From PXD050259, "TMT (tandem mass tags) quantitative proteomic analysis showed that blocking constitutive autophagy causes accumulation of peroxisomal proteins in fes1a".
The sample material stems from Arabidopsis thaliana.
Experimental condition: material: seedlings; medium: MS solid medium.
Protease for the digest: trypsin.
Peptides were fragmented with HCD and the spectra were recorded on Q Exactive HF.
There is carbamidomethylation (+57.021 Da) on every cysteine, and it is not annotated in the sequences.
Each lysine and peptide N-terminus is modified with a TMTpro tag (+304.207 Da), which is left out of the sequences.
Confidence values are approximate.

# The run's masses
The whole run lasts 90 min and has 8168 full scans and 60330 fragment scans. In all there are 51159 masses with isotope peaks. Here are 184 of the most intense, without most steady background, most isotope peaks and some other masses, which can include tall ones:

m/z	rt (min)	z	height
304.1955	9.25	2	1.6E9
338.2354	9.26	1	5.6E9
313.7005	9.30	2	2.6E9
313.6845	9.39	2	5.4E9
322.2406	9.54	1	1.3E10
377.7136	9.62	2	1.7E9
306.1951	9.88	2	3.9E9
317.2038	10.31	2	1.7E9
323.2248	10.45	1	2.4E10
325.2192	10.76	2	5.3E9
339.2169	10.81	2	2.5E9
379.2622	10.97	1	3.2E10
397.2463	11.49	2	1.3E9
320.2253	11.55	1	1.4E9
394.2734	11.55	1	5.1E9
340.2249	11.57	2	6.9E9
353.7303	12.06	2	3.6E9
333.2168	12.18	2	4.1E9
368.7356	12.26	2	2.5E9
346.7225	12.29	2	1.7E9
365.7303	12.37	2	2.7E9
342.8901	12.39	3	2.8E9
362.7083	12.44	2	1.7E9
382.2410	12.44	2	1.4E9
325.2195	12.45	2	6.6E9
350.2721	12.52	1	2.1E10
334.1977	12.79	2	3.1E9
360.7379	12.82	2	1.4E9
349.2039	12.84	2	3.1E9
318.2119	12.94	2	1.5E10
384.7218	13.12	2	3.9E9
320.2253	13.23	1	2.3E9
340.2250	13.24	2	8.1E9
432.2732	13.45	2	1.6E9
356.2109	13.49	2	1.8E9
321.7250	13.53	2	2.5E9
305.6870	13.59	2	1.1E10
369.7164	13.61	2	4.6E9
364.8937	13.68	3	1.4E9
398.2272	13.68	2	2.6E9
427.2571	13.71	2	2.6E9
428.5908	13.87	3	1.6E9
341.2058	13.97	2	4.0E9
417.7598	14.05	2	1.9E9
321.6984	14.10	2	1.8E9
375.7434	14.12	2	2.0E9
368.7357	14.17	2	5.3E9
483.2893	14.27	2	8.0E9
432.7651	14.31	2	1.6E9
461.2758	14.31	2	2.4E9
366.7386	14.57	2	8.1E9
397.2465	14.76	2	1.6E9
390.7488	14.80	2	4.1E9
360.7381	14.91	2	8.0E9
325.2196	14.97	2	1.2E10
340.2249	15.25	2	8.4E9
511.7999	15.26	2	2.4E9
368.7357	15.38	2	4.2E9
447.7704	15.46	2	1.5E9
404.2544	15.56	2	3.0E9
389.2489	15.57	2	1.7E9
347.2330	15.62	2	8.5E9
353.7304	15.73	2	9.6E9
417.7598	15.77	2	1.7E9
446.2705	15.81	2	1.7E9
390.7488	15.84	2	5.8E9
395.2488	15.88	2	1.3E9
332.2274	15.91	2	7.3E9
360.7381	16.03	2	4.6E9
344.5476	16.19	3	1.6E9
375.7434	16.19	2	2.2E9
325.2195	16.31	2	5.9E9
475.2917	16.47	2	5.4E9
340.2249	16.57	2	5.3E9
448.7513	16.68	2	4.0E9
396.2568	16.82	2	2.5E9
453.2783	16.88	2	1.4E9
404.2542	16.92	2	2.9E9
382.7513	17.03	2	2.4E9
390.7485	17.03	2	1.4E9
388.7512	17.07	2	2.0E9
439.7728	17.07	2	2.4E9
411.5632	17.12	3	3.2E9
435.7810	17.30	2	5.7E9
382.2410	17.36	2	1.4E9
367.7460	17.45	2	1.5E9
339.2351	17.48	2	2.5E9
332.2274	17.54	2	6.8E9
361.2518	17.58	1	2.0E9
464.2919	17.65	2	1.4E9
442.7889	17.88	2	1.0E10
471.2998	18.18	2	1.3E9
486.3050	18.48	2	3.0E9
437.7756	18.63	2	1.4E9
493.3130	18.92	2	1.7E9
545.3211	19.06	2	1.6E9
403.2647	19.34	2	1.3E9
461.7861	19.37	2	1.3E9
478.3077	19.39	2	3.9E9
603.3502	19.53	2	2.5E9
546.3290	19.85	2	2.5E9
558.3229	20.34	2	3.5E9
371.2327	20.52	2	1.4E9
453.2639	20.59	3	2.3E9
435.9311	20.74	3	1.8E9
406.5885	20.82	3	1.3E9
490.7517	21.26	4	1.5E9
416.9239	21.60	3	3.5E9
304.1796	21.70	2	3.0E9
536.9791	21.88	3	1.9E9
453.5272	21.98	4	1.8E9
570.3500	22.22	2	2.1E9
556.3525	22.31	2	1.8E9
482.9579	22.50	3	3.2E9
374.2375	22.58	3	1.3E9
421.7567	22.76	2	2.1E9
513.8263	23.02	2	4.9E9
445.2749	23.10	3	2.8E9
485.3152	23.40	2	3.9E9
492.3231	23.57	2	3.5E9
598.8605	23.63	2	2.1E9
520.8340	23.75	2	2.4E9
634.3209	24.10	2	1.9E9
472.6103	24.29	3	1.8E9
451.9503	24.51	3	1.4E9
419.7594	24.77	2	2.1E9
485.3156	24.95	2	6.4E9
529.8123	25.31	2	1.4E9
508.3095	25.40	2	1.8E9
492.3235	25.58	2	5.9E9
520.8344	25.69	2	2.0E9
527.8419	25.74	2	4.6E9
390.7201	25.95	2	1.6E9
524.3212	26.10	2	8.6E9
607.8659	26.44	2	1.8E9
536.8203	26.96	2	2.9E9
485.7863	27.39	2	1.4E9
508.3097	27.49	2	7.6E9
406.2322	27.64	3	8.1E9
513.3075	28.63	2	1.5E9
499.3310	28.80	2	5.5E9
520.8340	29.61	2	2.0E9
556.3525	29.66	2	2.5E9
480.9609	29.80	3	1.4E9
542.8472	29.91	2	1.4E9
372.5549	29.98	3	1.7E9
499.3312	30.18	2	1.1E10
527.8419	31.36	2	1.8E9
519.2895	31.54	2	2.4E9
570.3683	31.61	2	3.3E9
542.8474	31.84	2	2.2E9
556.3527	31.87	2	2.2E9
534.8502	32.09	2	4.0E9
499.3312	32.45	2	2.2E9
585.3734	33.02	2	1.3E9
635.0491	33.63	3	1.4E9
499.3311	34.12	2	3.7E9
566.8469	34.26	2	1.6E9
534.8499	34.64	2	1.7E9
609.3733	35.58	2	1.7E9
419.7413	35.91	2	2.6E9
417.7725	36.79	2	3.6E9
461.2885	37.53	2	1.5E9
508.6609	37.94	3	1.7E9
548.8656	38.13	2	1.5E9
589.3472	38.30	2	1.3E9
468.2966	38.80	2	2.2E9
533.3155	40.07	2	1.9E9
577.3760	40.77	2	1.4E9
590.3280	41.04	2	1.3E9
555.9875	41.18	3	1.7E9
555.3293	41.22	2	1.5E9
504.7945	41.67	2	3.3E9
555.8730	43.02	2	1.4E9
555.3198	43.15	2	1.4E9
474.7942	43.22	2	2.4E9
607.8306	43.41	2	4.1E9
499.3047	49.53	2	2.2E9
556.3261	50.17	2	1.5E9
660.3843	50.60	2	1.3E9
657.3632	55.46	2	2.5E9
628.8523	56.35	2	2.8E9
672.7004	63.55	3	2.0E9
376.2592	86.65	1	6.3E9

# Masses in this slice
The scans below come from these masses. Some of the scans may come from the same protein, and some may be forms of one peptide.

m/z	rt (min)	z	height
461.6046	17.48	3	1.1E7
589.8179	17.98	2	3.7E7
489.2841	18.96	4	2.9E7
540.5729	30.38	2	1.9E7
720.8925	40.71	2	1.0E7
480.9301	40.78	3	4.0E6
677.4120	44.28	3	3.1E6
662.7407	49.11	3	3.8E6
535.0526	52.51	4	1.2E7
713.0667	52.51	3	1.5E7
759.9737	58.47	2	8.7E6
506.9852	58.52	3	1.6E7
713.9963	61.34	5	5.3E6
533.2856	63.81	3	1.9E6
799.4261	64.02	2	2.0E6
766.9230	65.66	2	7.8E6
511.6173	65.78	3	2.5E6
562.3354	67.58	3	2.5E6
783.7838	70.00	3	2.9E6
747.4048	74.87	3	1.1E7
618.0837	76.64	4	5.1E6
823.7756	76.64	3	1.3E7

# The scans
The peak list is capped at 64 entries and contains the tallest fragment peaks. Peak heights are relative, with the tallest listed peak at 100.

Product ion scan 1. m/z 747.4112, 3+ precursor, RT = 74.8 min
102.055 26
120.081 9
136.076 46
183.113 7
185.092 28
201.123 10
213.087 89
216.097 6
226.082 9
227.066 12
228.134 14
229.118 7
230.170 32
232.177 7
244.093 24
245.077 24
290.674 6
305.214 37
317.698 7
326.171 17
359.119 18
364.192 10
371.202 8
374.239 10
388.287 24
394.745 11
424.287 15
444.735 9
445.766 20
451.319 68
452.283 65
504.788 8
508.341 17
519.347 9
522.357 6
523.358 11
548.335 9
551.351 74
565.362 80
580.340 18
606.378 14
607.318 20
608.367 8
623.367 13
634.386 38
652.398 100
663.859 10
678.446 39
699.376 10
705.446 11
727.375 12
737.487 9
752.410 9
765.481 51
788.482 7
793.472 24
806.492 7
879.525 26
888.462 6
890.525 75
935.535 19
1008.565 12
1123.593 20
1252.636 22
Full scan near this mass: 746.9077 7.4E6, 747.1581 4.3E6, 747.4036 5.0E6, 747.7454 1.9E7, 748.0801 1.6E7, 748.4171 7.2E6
Top candidate: TISVTEYLNYEDGK
Match probability: 90%
From: Methionine--tRNA ligase, cytoplasmic (At4g13780, Q9SVN5)
Peaks accounted for: y1 = 451.319 | y2 = 508.341 | y3 = 623.367 | y4 = 752.410 | b2 = 519.347 | b3 = 606.378 | b4 = 705.446 | b5 = 806.492 | b6 = 935.535 | b5-H2O = 788.482 | imm(E) = 102.055 | imm(Y) = 136.076 | cleaved tag = 305.214

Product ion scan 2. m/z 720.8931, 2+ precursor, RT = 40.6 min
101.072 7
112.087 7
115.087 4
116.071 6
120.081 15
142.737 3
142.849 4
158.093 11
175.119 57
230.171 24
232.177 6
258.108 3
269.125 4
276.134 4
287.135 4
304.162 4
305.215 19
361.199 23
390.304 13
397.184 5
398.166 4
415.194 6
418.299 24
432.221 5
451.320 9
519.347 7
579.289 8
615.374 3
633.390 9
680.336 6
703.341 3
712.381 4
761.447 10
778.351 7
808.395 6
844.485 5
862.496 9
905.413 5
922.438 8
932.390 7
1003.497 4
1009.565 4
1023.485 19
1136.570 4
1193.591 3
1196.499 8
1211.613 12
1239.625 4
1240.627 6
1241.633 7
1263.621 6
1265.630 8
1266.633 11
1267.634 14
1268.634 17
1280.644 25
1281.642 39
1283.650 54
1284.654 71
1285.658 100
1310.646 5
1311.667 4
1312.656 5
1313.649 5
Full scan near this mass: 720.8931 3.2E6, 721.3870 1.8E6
Top candidate: LTNQTFQER
Match probability: 99%
From: ubiquitinyl hydrolase 1 (AT9943_LOCUS350, A0A7G2DRW9)
Peaks accounted for: y1 = 175.119 | y2 = 304.162 | y3 = 432.221 | y4 = 579.289 | y5 = 680.336 | y6 = 808.395 | y7 = 922.438 | y8 = 1023.485 | b1 = 418.299 | b2 = 519.347 | b3 = 633.390 | b4 = 761.447 | b5 = 862.496 | b6 = 1009.565 | y1-NH3 = 158.093 | y2-NH3 = 287.135 | y3-NH3 = 415.194 | y7-NH3 = 905.413 | b3-H2O = 615.374 | b5-H2O = 844.485 | a1 = 390.304 | precursor-NH3++ = 712.381 | imm(Q) = 101.072 | imm(R-NH3) = 112.087 | imm(F) = 120.081 | cleaved tag = 305.215

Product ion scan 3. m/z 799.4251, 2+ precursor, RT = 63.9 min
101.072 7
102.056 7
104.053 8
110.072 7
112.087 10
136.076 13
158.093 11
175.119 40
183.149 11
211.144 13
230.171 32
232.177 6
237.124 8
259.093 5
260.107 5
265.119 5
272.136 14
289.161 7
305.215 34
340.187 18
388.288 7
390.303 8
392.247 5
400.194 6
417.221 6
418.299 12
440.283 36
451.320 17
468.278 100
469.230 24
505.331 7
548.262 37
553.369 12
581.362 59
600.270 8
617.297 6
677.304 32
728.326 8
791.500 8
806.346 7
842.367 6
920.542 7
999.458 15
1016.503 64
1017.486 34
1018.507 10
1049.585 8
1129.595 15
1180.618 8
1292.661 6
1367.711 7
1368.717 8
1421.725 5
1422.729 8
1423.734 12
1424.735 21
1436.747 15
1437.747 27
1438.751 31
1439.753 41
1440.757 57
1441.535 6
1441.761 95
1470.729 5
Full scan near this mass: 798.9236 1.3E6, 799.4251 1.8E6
Top candidate: YIPLEEMQNR via the M+1 peak
Match probability: 99%
From: Methionine--tRNA ligase, cytoplasmic (At4g13780, Q9SVN5)
Peaks accounted for: y1 = 175.119 | y2 = 289.161 | y3 = 417.221 | y4 = 548.262 | y5 = 677.304 | y6 = 806.346 | b1 = 468.278 | b2 = 581.362 | b4 = 791.500 | b5 = 920.542 | b6 = 1049.585 | b7 = 1180.618 | b9 = 1422.729 | y1-NH3 = 158.093 | y2-NH3 = 272.136 | y3-NH3 = 400.194 | y8-NH3 = 999.458 | a1 = 440.283 | a2 = 553.369 | PLE internal = 340.187 | PLEE internal = 469.230 | PLEEM internal = 600.270 | PLEEMQ internal = 728.326 | imm(Q) = 101.072 | imm(E) = 102.056 | imm(M) = 104.053 | imm(R-NH3) = 112.087 | imm(Y) = 136.076 | cleaved tag = 305.215 | b9 13C = 1423.734

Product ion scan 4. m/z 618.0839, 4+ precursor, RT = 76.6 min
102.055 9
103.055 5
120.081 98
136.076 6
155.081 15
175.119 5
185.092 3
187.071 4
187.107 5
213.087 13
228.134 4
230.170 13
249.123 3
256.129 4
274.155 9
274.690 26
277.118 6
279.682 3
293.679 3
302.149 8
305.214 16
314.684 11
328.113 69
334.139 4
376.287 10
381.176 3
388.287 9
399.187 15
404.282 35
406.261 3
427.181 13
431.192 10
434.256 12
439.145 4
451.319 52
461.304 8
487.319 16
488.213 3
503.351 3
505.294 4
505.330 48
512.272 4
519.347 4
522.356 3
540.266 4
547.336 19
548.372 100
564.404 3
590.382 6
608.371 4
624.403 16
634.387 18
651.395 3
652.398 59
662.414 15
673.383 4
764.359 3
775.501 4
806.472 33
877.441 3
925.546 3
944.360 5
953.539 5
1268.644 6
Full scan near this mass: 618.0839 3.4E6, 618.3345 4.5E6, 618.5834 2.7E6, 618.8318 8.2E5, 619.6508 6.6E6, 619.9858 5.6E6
Top candidate: VTFPGFEGEPDDVLNPK
Match probability: 99%
From: Methionine--tRNA ligase, cytoplasmic (At4g13780, Q9SVN5)
Peaks accounted for: y1 = 451.319 | y2 = 548.372 | y2++ = 274.690 | y3 = 662.414 | y4 = 775.501 | b1 = 404.282 | b2 = 505.330 | b3 = 652.398 | b5 = 806.472 | b6 = 953.539 | b9 = 1268.644 | b2-H2O = 487.319 | b3-H2O = 634.387 | a1 = 376.287 | a3 = 624.403 | a6 = 925.546 | PG internal = 155.081 | PD-CO internal = 185.092 | EG internal = 187.071 | PD internal = 213.087 | LN internal = 228.134 | TF internal = 249.123 | FE internal = 277.118 | FPG internal = 302.149 | PDD internal = 328.113 | GFE internal = 334.139 | PDDV internal = 427.181 | PGFE internal = 431.192 | PGFEG internal = 488.213 | PDDVL internal = 540.266 | imm(E) = 102.055 | imm(F) = 120.081 | cleaved tag = 305.214

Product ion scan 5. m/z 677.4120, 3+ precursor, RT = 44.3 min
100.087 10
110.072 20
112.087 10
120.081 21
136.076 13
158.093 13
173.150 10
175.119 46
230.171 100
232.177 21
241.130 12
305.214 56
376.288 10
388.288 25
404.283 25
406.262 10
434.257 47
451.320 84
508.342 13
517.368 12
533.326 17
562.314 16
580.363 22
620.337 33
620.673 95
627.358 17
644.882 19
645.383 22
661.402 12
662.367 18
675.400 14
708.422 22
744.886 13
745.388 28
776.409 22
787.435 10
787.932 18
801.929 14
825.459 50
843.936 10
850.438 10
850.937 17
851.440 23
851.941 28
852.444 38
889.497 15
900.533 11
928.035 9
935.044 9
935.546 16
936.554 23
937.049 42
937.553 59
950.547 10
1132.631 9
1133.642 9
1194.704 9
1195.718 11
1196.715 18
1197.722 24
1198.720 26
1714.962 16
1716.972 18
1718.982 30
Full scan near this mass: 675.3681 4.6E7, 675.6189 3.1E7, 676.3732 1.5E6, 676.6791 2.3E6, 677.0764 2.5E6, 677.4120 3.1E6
Top candidate: EVENLKQEK via the M+1 peak
Match probability: 99%
From: Protein CROWDED NUCLEI 2 (CRWN2, Q9SAF6)
Peaks accounted for: y1 = 451.320 | y2 = 580.363 | y3 = 708.422 | b1 = 434.257 | b2 = 533.326 | b3 = 662.367 | b4 = 776.409 | b5 = 889.497 | b6++ = 661.402 | a1 = 406.262 | cleaved tag = 305.214

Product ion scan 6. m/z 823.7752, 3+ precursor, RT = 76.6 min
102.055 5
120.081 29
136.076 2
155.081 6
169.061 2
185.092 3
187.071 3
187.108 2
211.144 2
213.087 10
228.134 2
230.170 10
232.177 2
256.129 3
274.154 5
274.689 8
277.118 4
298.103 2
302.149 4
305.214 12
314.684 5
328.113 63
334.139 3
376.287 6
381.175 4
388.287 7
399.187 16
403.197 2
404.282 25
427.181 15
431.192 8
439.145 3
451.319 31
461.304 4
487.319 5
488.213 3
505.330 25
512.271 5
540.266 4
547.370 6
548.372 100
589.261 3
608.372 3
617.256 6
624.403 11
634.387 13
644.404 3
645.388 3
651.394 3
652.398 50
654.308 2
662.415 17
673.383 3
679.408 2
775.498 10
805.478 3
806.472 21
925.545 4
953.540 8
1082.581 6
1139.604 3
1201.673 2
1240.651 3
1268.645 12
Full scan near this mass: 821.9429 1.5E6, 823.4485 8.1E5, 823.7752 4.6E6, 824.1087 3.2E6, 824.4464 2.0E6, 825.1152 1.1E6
Same neutral mass as scan 4, at another charge and at about the same time. The peaks in common include scan 4's b5, b6, b9, y1, y2, y2++, y3 and y4.
Top candidate: VTFPGFEGEPDDVLNPK
Match probability: 99%
From: Methionine--tRNA ligase, cytoplasmic (At4g13780, Q9SVN5)
Peaks accounted for: y1 = 451.319 | y2 = 548.372 | y2++ = 274.689 | y3 = 662.415 | y4 = 775.498 | y8 = 1201.673 | b1 = 404.282 | b2 = 505.330 | b3 = 652.398 | b5 = 806.472 | b6 = 953.540 | b7 = 1082.581 | b8 = 1139.604 | b9 = 1268.645 | y3-H2O = 644.404 | y3-NH3 = 645.388 | b2-H2O = 487.319 | b3-H2O = 634.387 | a1 = 376.287 | a3 = 624.403 | a6 = 925.545 | a9 = 1240.651 | PG internal = 155.081 | EG-H2O internal = 169.061 | PD-CO internal = 185.092 | EG internal = 187.071 | PD internal = 213.087 | LN internal = 228.134 | FE internal = 277.118 | FPG internal = 302.149 | PDD internal = 328.113 | GFE internal = 334.139 | TFPG internal = 403.197 | PDDV internal = 427.181 | PGFE internal = 431.192 | PGFEG internal = 488.213 | PDDVL internal = 540.266 | PGFEGE internal = 617.256 | PDDVLN internal = 654.308 | imm(E) = 102.055 | imm(F) = 120.081 | cleaved tag = 305.214

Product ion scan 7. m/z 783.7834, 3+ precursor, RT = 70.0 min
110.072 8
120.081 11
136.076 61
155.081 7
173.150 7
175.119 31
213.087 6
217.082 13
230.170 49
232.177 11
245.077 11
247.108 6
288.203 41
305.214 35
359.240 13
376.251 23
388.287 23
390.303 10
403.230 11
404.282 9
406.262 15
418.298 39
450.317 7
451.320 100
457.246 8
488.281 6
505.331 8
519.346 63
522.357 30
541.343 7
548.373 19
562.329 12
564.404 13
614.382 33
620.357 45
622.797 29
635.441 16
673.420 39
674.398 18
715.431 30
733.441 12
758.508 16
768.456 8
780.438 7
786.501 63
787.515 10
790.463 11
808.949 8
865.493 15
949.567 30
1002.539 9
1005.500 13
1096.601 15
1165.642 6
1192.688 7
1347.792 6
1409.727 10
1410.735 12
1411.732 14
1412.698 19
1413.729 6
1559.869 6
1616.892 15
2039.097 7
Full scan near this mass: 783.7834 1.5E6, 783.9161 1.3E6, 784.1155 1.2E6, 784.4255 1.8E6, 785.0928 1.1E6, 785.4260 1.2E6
Top candidate: TVDIGPDAENKIEALR
Match probability: 99%
From: Nucleolar protein (At1g63810, Q0WVM5)
Peaks accounted for: y1 = 175.119 | y2 = 288.203 | y3 = 359.240 | y4 = 488.281 | y9 = 1347.792 | y9++ = 674.398 | y11 = 1559.869 | y11++ = 780.438 | y12 = 1616.892 | y12++ = 808.949 | y13++ = 865.493 | b1 = 406.262 | b2 = 505.331 | b3 = 620.357 | b4 = 733.441 | b5 = 790.463 | b7 = 1002.539 | b4-H2O = 715.431 | cleaved tag = 305.214

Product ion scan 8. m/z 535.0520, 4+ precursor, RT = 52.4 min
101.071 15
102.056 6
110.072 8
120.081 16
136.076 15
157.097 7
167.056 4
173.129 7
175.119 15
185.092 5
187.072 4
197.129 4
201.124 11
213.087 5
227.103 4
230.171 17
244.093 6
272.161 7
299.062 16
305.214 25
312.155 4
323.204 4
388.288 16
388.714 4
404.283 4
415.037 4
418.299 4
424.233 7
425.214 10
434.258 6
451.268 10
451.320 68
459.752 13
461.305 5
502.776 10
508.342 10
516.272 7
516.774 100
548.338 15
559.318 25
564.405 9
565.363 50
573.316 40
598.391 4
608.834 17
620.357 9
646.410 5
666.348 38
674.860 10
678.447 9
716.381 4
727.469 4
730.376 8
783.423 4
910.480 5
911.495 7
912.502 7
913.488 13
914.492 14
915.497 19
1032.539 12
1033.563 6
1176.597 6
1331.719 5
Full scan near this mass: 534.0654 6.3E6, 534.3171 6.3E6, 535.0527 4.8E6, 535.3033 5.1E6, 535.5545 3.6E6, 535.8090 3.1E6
Top candidate: ARDEAANLADQLNK
Match probability: 99%
From: Methionine--tRNA ligase, cytoplasmic (At4g13780, Q9SVN5)
Peaks accounted for: y1 = 451.320 | y2 = 565.363 | y3 = 678.447 | b4++ = 388.714 | b5++ = 424.233 | b6++ = 459.752 | b7 = 1032.539 | b7++ = 516.774 | b8++ = 573.316 | b9++ = 608.834 | b10++ = 666.348 | b11++ = 730.376 | y2-NH3 = 548.338 | AD internal = 187.072 | DQ internal = 244.093 | imm(Q) = 101.071 | imm(E) = 102.056 | cleaved tag = 305.214

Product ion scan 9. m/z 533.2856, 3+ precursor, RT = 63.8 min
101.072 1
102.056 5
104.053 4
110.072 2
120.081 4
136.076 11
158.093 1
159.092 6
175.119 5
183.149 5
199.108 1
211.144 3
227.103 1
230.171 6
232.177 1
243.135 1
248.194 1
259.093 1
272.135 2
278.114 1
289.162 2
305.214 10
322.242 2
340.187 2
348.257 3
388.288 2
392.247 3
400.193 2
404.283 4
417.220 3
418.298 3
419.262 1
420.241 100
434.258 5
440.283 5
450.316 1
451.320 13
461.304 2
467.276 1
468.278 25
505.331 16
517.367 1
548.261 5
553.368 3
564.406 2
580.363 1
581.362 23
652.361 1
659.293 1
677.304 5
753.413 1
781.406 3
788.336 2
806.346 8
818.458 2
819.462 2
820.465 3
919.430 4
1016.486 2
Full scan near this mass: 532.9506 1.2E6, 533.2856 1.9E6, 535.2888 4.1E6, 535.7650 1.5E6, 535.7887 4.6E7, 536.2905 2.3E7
Top candidate: YIPLEEMQNR via the M+1 peak
Match probability: 99%
From: Methionine--tRNA ligase, cytoplasmic (At4g13780, Q9SVN5)
Peaks accounted for: y1 = 175.119 | y2 = 289.162 | y3 = 417.220 | y4 = 548.261 | y5 = 677.304 | y6 = 806.346 | y7 = 919.430 | y8 = 1016.486 | b1 = 468.278 | b2 = 581.362 | y1-NH3 = 158.093 | y2-NH3 = 272.135 | y3-NH3 = 400.193 | y5-H2O = 659.293 | y6-H2O = 788.336 | a1 = 440.283 | a2 = 553.368 | PLE internal = 340.187 | imm(Q) = 101.072 | imm(E) = 102.056 | imm(M) = 104.053 | imm(Y) = 136.076 | cleaved tag = 305.214

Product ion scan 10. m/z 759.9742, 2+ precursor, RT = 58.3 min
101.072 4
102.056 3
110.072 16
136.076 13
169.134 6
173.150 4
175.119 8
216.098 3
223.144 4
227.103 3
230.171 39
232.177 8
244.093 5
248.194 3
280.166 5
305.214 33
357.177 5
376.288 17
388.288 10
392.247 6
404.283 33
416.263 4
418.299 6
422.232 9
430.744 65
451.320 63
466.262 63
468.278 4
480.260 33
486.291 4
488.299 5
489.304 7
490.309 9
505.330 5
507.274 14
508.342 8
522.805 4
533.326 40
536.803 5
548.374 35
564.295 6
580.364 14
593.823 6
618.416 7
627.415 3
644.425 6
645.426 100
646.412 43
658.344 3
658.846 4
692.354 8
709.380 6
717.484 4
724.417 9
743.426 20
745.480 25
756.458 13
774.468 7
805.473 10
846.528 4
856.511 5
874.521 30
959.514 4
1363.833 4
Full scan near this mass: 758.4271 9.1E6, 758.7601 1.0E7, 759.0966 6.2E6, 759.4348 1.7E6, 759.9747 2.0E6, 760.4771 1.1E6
Top candidate: VELVEPPK
Match probability: 99%
From: Methionine--tRNA ligase, cytoplasmic (At4g13780, Q9SVN5)
Peaks accounted for: y1 = 451.320 | y2 = 548.374 | y3 = 645.426 | y4 = 774.468 | b1 = 404.283 | b2 = 533.326 | b3 = 646.412 | b4 = 745.480 | b5 = 874.521 | y3-H2O = 627.415 | y4-H2O = 756.458 | b5-H2O = 856.511 | a1 = 376.288 | a2 = 505.330 | a3 = 618.416 | a4 = 717.484 | a5 = 846.528 | EP internal = 227.103 | imm(E) = 102.056 | cleaved tag = 305.214

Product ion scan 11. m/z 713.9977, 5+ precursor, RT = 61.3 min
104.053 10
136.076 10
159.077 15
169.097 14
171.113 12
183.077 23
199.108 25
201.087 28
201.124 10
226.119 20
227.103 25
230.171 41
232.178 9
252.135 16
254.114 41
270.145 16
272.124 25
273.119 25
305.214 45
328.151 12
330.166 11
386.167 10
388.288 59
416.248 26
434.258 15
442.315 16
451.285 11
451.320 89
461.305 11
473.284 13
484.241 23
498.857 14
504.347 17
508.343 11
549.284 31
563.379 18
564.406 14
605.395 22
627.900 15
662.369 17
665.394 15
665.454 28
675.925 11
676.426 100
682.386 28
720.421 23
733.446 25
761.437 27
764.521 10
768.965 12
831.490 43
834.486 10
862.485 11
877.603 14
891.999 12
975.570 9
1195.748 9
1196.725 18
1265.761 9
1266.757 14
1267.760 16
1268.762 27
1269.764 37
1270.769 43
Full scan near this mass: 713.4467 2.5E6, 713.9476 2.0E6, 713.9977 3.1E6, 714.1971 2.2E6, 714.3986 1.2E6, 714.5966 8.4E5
Top candidate: unknown

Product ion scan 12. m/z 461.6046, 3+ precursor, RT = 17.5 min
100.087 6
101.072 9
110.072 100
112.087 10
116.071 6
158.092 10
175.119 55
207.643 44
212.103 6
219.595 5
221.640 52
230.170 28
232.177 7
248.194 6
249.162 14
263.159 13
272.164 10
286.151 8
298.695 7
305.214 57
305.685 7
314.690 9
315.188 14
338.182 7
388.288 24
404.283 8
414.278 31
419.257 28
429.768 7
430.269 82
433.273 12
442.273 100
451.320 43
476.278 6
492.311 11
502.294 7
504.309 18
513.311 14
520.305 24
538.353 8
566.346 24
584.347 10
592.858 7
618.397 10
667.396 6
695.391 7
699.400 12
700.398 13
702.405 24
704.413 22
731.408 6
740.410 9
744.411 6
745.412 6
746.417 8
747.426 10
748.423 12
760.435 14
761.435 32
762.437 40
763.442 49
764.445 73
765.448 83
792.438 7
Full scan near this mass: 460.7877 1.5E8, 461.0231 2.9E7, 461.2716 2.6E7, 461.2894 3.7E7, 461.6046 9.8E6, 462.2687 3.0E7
Top candidate: HVSSTDK via the M+1 peak
Match probability: 95%
From: Nucleolar protein (At1g63810, Q0WVM5)
Peaks accounted for: y1 = 451.320 | y2 = 566.346 | y3 = 667.396 | b1 = 442.273 | b1++ = 221.640 | b3++ = 314.690 | b3-H2O++ = 305.685 | a1 = 414.278 | imm(H) = 110.072 | cleaved tag = 305.214

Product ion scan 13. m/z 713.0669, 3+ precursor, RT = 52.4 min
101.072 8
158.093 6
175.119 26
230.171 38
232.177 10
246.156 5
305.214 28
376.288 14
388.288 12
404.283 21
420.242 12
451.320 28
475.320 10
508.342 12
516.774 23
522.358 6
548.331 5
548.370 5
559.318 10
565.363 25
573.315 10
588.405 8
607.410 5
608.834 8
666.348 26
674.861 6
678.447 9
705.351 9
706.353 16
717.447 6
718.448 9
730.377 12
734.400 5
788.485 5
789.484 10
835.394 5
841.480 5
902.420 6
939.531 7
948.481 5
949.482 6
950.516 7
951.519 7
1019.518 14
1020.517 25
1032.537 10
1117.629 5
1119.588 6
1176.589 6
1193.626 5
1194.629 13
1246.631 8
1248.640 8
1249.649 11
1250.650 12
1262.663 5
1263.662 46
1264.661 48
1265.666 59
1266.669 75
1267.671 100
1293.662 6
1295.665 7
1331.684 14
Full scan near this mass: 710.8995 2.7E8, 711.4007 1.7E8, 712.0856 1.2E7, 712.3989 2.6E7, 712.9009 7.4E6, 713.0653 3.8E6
Same neutral mass as scan 8, at another charge and at about the same time. Shared peaks include that scan's b7++, b8++, b9++, b10++, b11++, y1, y2 and y3.
Top candidate: ARDEAANLADQLNK
Match probability: 99%
From: Methionine--tRNA ligase, cytoplasmic (At4g13780, Q9SVN5)
Peaks accounted for: y1 = 451.320 | y2 = 565.363 | y3 = 678.447 | b7 = 1032.537 | b7++ = 516.774 | b8++ = 573.315 | b9++ = 608.834 | b10 = 1331.684 | b10++ = 666.348 | b11++ = 730.377 | y2-NH3 = 548.331 | y4-NH3 = 789.484 | imm(Q) = 101.072 | cleaved tag = 305.214

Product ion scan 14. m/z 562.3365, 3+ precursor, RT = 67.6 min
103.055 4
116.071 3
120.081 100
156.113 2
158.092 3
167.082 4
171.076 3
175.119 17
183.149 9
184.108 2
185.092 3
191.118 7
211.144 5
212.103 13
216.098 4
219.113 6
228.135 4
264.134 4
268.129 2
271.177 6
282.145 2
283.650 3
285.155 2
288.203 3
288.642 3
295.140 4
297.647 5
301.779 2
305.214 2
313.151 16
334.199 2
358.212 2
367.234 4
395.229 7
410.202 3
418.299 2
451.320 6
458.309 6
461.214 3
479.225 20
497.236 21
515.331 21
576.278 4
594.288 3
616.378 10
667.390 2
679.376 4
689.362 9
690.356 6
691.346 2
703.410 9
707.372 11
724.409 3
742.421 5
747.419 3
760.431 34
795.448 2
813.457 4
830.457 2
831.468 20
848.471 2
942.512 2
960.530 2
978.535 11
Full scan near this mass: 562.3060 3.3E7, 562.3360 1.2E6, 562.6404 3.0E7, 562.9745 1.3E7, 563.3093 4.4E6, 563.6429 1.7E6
Top candidate: LVDDTVSSIK
Match probability: 45%
From: Nucleolar protein (At1g63810, Q0WVM5), if the peptide is right
Peaks accounted for: y1 = 451.320 | b1 = 418.299 | b4 = 747.419 | b5 = 848.471 | b5-H2O = 830.457 | cleaved tag = 305.214

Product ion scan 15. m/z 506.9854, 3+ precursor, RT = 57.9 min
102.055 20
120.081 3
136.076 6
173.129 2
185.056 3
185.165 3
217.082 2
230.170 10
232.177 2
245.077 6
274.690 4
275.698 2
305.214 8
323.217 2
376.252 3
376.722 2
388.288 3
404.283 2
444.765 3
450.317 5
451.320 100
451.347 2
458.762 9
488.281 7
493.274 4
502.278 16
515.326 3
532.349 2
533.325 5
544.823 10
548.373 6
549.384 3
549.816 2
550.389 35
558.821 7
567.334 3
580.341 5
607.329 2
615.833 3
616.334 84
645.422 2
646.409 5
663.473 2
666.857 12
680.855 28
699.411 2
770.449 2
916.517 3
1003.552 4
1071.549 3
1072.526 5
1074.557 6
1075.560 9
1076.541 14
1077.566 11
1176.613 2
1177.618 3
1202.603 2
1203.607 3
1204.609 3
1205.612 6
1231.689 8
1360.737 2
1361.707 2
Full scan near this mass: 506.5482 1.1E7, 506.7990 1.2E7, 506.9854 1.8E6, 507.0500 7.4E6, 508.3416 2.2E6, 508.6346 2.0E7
The same neutral mass as scan 10, in a different charge state and at about the same time. Shared peaks include that scan's b1, b2, b3, y1, y2 and y3.
Top candidate: VELVEPPK
Match probability: 95%
From: Methionine--tRNA ligase, cytoplasmic (At4g13780, Q9SVN5)
Peaks accounted for: y1 = 451.320 | y2 = 548.373 | y2++ = 274.690 | y3 = 645.422 | y3++ = 323.217 | b1 = 404.283 | b2 = 533.325 | b3 = 646.409 | imm(E) = 102.055 | cleaved tag = 305.214

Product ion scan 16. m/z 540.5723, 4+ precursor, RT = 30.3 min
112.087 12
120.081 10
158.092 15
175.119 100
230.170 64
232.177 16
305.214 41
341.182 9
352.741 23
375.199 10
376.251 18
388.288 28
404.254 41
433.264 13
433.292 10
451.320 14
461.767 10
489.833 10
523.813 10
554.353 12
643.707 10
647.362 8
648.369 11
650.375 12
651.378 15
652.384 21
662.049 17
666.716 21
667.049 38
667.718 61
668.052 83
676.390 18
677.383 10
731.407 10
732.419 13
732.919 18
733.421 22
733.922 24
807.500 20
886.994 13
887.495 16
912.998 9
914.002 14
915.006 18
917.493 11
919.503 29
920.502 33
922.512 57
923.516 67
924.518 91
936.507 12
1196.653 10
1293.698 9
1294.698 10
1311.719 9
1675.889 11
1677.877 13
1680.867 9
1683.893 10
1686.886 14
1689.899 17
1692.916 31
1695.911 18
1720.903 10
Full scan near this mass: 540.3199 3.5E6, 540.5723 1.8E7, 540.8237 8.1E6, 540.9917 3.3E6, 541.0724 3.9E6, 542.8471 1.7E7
Top candidate: QKLEEDKAER via the M+1 peak
Match probability: 99%
From: ubiquitinyl hydrolase 1 (AT9943_LOCUS350, A0A7G2DRW9)
Peaks accounted for: y1 = 175.119 | y3 = 375.199 | y4 = 807.500 | y4++ = 404.254 | y5++ = 461.767 | y8 = 1293.698 | b2++ = 433.292 | b3++ = 489.833 | b4++ = 554.353 | b6++ = 676.390 | y1-NH3 = 158.092 | EDK internal = 677.383 | imm(R-NH3) = 112.087 | cleaved tag = 305.214 | y8 13C = 1294.698

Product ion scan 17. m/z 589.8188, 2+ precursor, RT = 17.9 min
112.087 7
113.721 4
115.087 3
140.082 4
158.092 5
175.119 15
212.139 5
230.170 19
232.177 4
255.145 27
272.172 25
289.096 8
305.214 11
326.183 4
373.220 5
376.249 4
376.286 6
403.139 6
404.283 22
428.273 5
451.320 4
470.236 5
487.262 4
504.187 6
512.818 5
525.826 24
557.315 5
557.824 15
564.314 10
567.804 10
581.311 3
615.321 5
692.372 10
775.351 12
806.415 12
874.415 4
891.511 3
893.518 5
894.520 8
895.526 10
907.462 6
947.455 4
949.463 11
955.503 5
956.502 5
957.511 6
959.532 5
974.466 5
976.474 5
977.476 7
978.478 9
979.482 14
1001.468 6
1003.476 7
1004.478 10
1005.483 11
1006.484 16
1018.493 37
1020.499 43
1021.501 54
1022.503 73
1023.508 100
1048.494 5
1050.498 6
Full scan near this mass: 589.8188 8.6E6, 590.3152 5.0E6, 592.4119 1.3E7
Top candidate: VCQNTPR
Match probability: 99%
From: Methionine--tRNA ligase, cytoplasmic (At4g13780, Q9SVN5)
Peaks accounted for: y1 = 175.119 | y2 = 272.172 | y3 = 373.220 | y4 = 487.262 | y5 = 615.321 | y6 = 775.351 | b1 = 404.283 | b2 = 564.314 | b3 = 692.372 | b4 = 806.415 | b5 = 907.462 | y1-NH3 = 158.092 | y2-NH3 = 255.145 | y4-NH3 = 470.236 | a1 = 376.286 | CQN internal = 403.139 | CQNT internal = 504.187 | imm(R-NH3) = 112.087 | cleaved tag = 305.214

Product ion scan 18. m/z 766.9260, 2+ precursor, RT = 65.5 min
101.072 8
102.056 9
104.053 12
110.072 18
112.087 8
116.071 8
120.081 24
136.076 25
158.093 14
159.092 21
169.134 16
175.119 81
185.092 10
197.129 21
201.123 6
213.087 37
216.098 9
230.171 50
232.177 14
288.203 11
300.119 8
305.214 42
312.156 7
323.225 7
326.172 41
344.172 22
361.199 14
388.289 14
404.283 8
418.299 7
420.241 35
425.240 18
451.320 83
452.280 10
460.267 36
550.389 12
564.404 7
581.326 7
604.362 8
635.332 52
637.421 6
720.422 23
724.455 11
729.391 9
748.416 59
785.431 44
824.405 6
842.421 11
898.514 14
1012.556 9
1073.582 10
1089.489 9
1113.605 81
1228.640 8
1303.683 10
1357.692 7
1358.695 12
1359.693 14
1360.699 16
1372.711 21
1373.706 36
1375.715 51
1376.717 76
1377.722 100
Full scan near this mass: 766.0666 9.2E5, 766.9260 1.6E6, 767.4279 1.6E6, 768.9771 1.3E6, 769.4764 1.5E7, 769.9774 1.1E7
Top candidate: DTNIPVEVWR
Match probability: 99%
From: Methionine--tRNA ligase, cytoplasmic (At4g13780, Q9SVN5)
Peaks accounted for: y1 = 175.119 | y2 = 361.199 | y3 = 460.267 | y6 = 785.431 | y7 = 898.514 | y8 = 1012.556 | y9 = 1113.605 | b1 = 420.241 | b3 = 635.332 | b4 = 748.416 | b7 = 1073.582 | y1-NH3 = 158.093 | y2-NH3 = 344.172 | a4 = 720.422 | PVE internal = 326.172 | PVEV internal = 425.240 | imm(E) = 102.056 | imm(R-NH3) = 112.087 | imm(W) = 159.092 | cleaved tag = 305.214

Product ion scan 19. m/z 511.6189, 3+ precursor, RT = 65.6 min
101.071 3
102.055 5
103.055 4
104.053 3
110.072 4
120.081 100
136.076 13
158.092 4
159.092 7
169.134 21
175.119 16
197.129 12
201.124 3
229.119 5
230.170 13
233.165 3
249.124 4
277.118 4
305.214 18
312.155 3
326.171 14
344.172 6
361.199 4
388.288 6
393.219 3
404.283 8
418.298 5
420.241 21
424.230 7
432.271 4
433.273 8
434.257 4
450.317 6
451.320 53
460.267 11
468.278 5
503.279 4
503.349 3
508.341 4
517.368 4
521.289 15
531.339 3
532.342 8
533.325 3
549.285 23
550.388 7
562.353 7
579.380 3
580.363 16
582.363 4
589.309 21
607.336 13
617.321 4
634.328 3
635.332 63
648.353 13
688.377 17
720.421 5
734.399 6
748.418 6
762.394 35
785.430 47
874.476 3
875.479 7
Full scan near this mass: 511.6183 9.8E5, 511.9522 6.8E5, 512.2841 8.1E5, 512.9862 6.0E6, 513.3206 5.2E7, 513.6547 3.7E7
Same neutral mass as scan 18, at another charge and at about the same time. Shared peaks include scan 18's b1, b3, b4, y1, y2, y3 and y6.
Top candidate: DTNIPVEVWR
Match probability: 99%
From: Methionine--tRNA ligase, cytoplasmic (At4g13780, Q9SVN5)
Peaks accounted for: y1 = 175.119 | y2 = 361.199 | y3 = 460.267 | y4 = 589.309 | y5 = 688.377 | y6 = 785.430 | y6++ = 393.219 | b1 = 420.241 | b2 = 521.289 | b3 = 635.332 | b4 = 748.418 | y1-NH3 = 158.092 | y2-NH3 = 344.172 | b2-H2O = 503.279 | b3-H2O = 617.321 | a3 = 607.336 | a4 = 720.421 | PVE internal = 326.171 | imm(E) = 102.055 | imm(W) = 159.092 | cleaved tag = 305.214

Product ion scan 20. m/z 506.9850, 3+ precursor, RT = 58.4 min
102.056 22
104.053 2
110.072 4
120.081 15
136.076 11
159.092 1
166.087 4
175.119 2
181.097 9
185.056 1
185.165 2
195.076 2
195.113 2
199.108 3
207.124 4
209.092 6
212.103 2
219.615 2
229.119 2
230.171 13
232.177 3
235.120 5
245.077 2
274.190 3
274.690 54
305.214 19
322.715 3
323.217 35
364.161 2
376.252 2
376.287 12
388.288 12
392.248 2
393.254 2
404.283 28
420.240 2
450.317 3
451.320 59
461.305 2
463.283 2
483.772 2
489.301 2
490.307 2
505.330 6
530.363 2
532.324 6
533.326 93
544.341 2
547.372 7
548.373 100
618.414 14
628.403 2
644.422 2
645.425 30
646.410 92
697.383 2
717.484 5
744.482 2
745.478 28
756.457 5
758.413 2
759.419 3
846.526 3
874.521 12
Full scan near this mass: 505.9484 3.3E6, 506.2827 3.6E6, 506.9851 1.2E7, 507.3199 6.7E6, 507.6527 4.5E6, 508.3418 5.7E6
The same neutral mass as scan 10, in a different charge state and at about the same time. Recurring here: that scan's b1, b2, b3, b4, b5, y1, y2 and y3.
Top candidate: VELVEPPK
Match probability: 99%
From: Methionine--tRNA ligase, cytoplasmic (At4g13780, Q9SVN5)
Peaks accounted for: y1 = 451.320 | y2 = 548.373 | y2++ = 274.690 | y3 = 645.425 | y3++ = 323.217 | b1 = 404.283 | b2 = 533.326 | b3 = 646.410 | b4 = 745.478 | b5 = 874.521 | y2-H2O = 530.363 | y4-H2O = 756.457 | b3-H2O = 628.403 | a1 = 376.287 | a2 = 505.330 | a3 = 618.414 | a4 = 717.484 | a5 = 846.526 | PP internal = 195.113 | VE internal = 229.119 | imm(E) = 102.056 | cleaved tag = 305.214

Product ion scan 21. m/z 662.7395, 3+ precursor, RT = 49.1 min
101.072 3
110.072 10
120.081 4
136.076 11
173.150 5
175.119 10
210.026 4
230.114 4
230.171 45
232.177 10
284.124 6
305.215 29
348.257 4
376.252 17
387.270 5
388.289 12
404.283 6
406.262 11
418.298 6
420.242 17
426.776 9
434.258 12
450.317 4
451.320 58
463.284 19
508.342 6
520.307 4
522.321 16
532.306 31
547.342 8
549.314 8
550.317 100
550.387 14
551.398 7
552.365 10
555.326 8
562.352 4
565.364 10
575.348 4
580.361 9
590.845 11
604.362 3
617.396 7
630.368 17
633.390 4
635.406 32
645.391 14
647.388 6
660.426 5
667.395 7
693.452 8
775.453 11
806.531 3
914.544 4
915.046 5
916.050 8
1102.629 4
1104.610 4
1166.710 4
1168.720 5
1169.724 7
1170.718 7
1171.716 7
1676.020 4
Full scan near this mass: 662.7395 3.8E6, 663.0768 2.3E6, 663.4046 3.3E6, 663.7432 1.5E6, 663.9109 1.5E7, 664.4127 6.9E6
Top candidate: KDQEALLEK
Match probability: 98%
From: Protein CROWDED NUCLEI 2 (CRWN2, Q9SAF6)
Peaks accounted for: y1 = 451.320 | y2 = 580.361 | y3 = 693.452 | y4 = 806.531 | b2++ = 426.776 | b4++ = 555.326 | b5++ = 590.845 | b6++ = 647.388 | y2-H2O = 562.352 | imm(Q) = 101.072 | cleaved tag = 305.215

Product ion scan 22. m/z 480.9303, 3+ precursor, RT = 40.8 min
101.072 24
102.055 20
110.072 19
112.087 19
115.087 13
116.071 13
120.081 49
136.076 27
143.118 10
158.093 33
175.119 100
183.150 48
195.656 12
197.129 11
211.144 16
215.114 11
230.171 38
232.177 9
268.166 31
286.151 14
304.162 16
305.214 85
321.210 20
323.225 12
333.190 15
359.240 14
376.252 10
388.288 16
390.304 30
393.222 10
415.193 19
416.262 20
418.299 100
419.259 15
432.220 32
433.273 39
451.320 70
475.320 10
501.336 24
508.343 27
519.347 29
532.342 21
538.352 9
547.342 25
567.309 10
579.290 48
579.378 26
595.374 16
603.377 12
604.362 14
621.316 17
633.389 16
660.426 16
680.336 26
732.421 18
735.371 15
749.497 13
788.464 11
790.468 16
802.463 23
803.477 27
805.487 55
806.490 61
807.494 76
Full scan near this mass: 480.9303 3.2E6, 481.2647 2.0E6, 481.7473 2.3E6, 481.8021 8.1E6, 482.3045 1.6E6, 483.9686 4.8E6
Same neutral mass as scan 2, in a different charge state and at about the same time. Recurring here: scan 2's b1, b2, b3, y1, y2, y3, y4 and y5.
Top candidate: LTNQTFQER
Match probability: 99%
From: ubiquitinyl hydrolase 1 (AT9943_LOCUS350, A0A7G2DRW9)
Peaks accounted for: y1 = 175.119 | y2 = 304.162 | y3 = 432.220 | y4 = 579.290 | y5 = 680.336 | b1 = 418.299 | b2 = 519.347 | b3 = 633.389 | y1-NH3 = 158.093 | y2-H2O = 286.151 | y3-NH3 = 415.193 | b2-H2O = 501.336 | a1 = 390.304 | imm(Q) = 101.072 | imm(E) = 102.055 | imm(R-NH3) = 112.087 | imm(F) = 120.081 | cleaved tag = 305.214

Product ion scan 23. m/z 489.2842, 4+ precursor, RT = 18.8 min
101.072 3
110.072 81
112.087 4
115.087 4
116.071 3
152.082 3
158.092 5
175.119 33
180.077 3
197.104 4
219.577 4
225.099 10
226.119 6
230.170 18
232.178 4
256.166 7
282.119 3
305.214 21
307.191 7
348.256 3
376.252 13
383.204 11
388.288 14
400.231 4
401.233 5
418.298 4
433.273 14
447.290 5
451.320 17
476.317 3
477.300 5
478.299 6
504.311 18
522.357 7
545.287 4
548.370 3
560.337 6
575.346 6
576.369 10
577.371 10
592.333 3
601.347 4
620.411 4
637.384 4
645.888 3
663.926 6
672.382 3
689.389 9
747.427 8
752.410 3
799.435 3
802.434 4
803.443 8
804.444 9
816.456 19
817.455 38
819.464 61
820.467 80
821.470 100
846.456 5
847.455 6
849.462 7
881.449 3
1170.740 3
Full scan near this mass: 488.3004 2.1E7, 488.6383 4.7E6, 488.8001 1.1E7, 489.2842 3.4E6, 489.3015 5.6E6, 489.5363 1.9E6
Top candidate: QAHKEDDAK
Match probability: 99%
From: ubiquitinyl hydrolase 1 (AT9943_LOCUS350, A0A7G2DRW9)
Peaks accounted for: y1 = 451.320 | y2 = 522.357 | y3 = 637.384 | y4 = 752.410 | y5 = 881.449 | b1 = 433.273 | b2 = 504.311 | a2 = 476.317 | imm(Q) = 101.072 | imm(H) = 110.072 | cleaved tag = 305.214

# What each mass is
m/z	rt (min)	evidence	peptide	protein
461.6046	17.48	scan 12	HVSSTDK via the M+1 peak	Nucleolar protein (Q0WVM5)
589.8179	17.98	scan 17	VCQNTPR	At4g13780
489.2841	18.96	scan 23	QAHKEDDAK	ubiquitinyl hydrolase 1 (A0A7G2DRW9)
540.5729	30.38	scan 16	QKLEEDKAER via the M+1 peak	ubiquitinyl hydrolase 1 (A0A7G2DRW9)
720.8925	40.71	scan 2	LTNQTFQER	ubiquitinyl hydrolase 1 (A0A7G2DRW9)
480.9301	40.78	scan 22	LTNQTFQER	ubiquitinyl hydrolase 1 (A0A7G2DRW9)
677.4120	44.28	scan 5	EVENLKQEK via the M+1 peak	CRWN2
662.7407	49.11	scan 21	KDQEALLEK	CRWN2
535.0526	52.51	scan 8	ARDEAANLADQLNK	At4g13780
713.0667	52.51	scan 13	ARDEAANLADQLNK	At4g13780
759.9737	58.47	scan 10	VELVEPPK	At4g13780
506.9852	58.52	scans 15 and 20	VELVEPPK	At4g13780
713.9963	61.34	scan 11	no label	-
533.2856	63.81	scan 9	YIPLEEMQNR via the M+1 peak	At4g13780
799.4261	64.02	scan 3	YIPLEEMQNR via the M+1 peak	At4g13780
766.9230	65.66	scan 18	DTNIPVEVWR	At4g13780
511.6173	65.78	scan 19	DTNIPVEVWR	At4g13780
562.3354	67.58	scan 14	LVDDTVSSIK (only a guess)	Nucleolar protein (Q0WVM5), if the peptide is right
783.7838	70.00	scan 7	TVDIGPDAENKIEALR	Nucleolar protein (Q0WVM5)
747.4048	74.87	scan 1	TISVTEYLNYEDGK	At4g13780
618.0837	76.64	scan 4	VTFPGFEGEPDDVLNPK	At4g13780
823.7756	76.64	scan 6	VTFPGFEGEPDDVLNPK	At4g13780

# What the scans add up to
- Scans 1, 3, 4, 6, 8, 9, 10, 13, 15, 17, 18, 19 and 20: 7 peptides of Methionine--tRNA ligase, cytoplasmic (At4g13780, Q9SVN5). These scans cover residues 192-198, 335-348, 364-373, 592-605, 680-689, 722-729 and 737-753 of its 797 residues.
- Scans 2, 16, 22 and 23: 3 peptides of ubiquitinyl hydrolase 1 (AT9943_LOCUS350, A0A7G2DRW9). These scans cover residues 1260-1269, 1319-1327 and 1356-1364 of its 1420 residues.
- Scans 5 and 21: 2 peptides of Protein CROWDED NUCLEI 2 (CRWN2, Q9SAF6). These scans cover residues 80-88 and 543-551 of its 1128 residues.
- Scans 7 and 12: 2 peptides of Nucleolar protein (At1g63810, Q0WVM5). These scans cover residues 473-488 and 715-721 of its 1053 residues. Scan 14 may belong here too.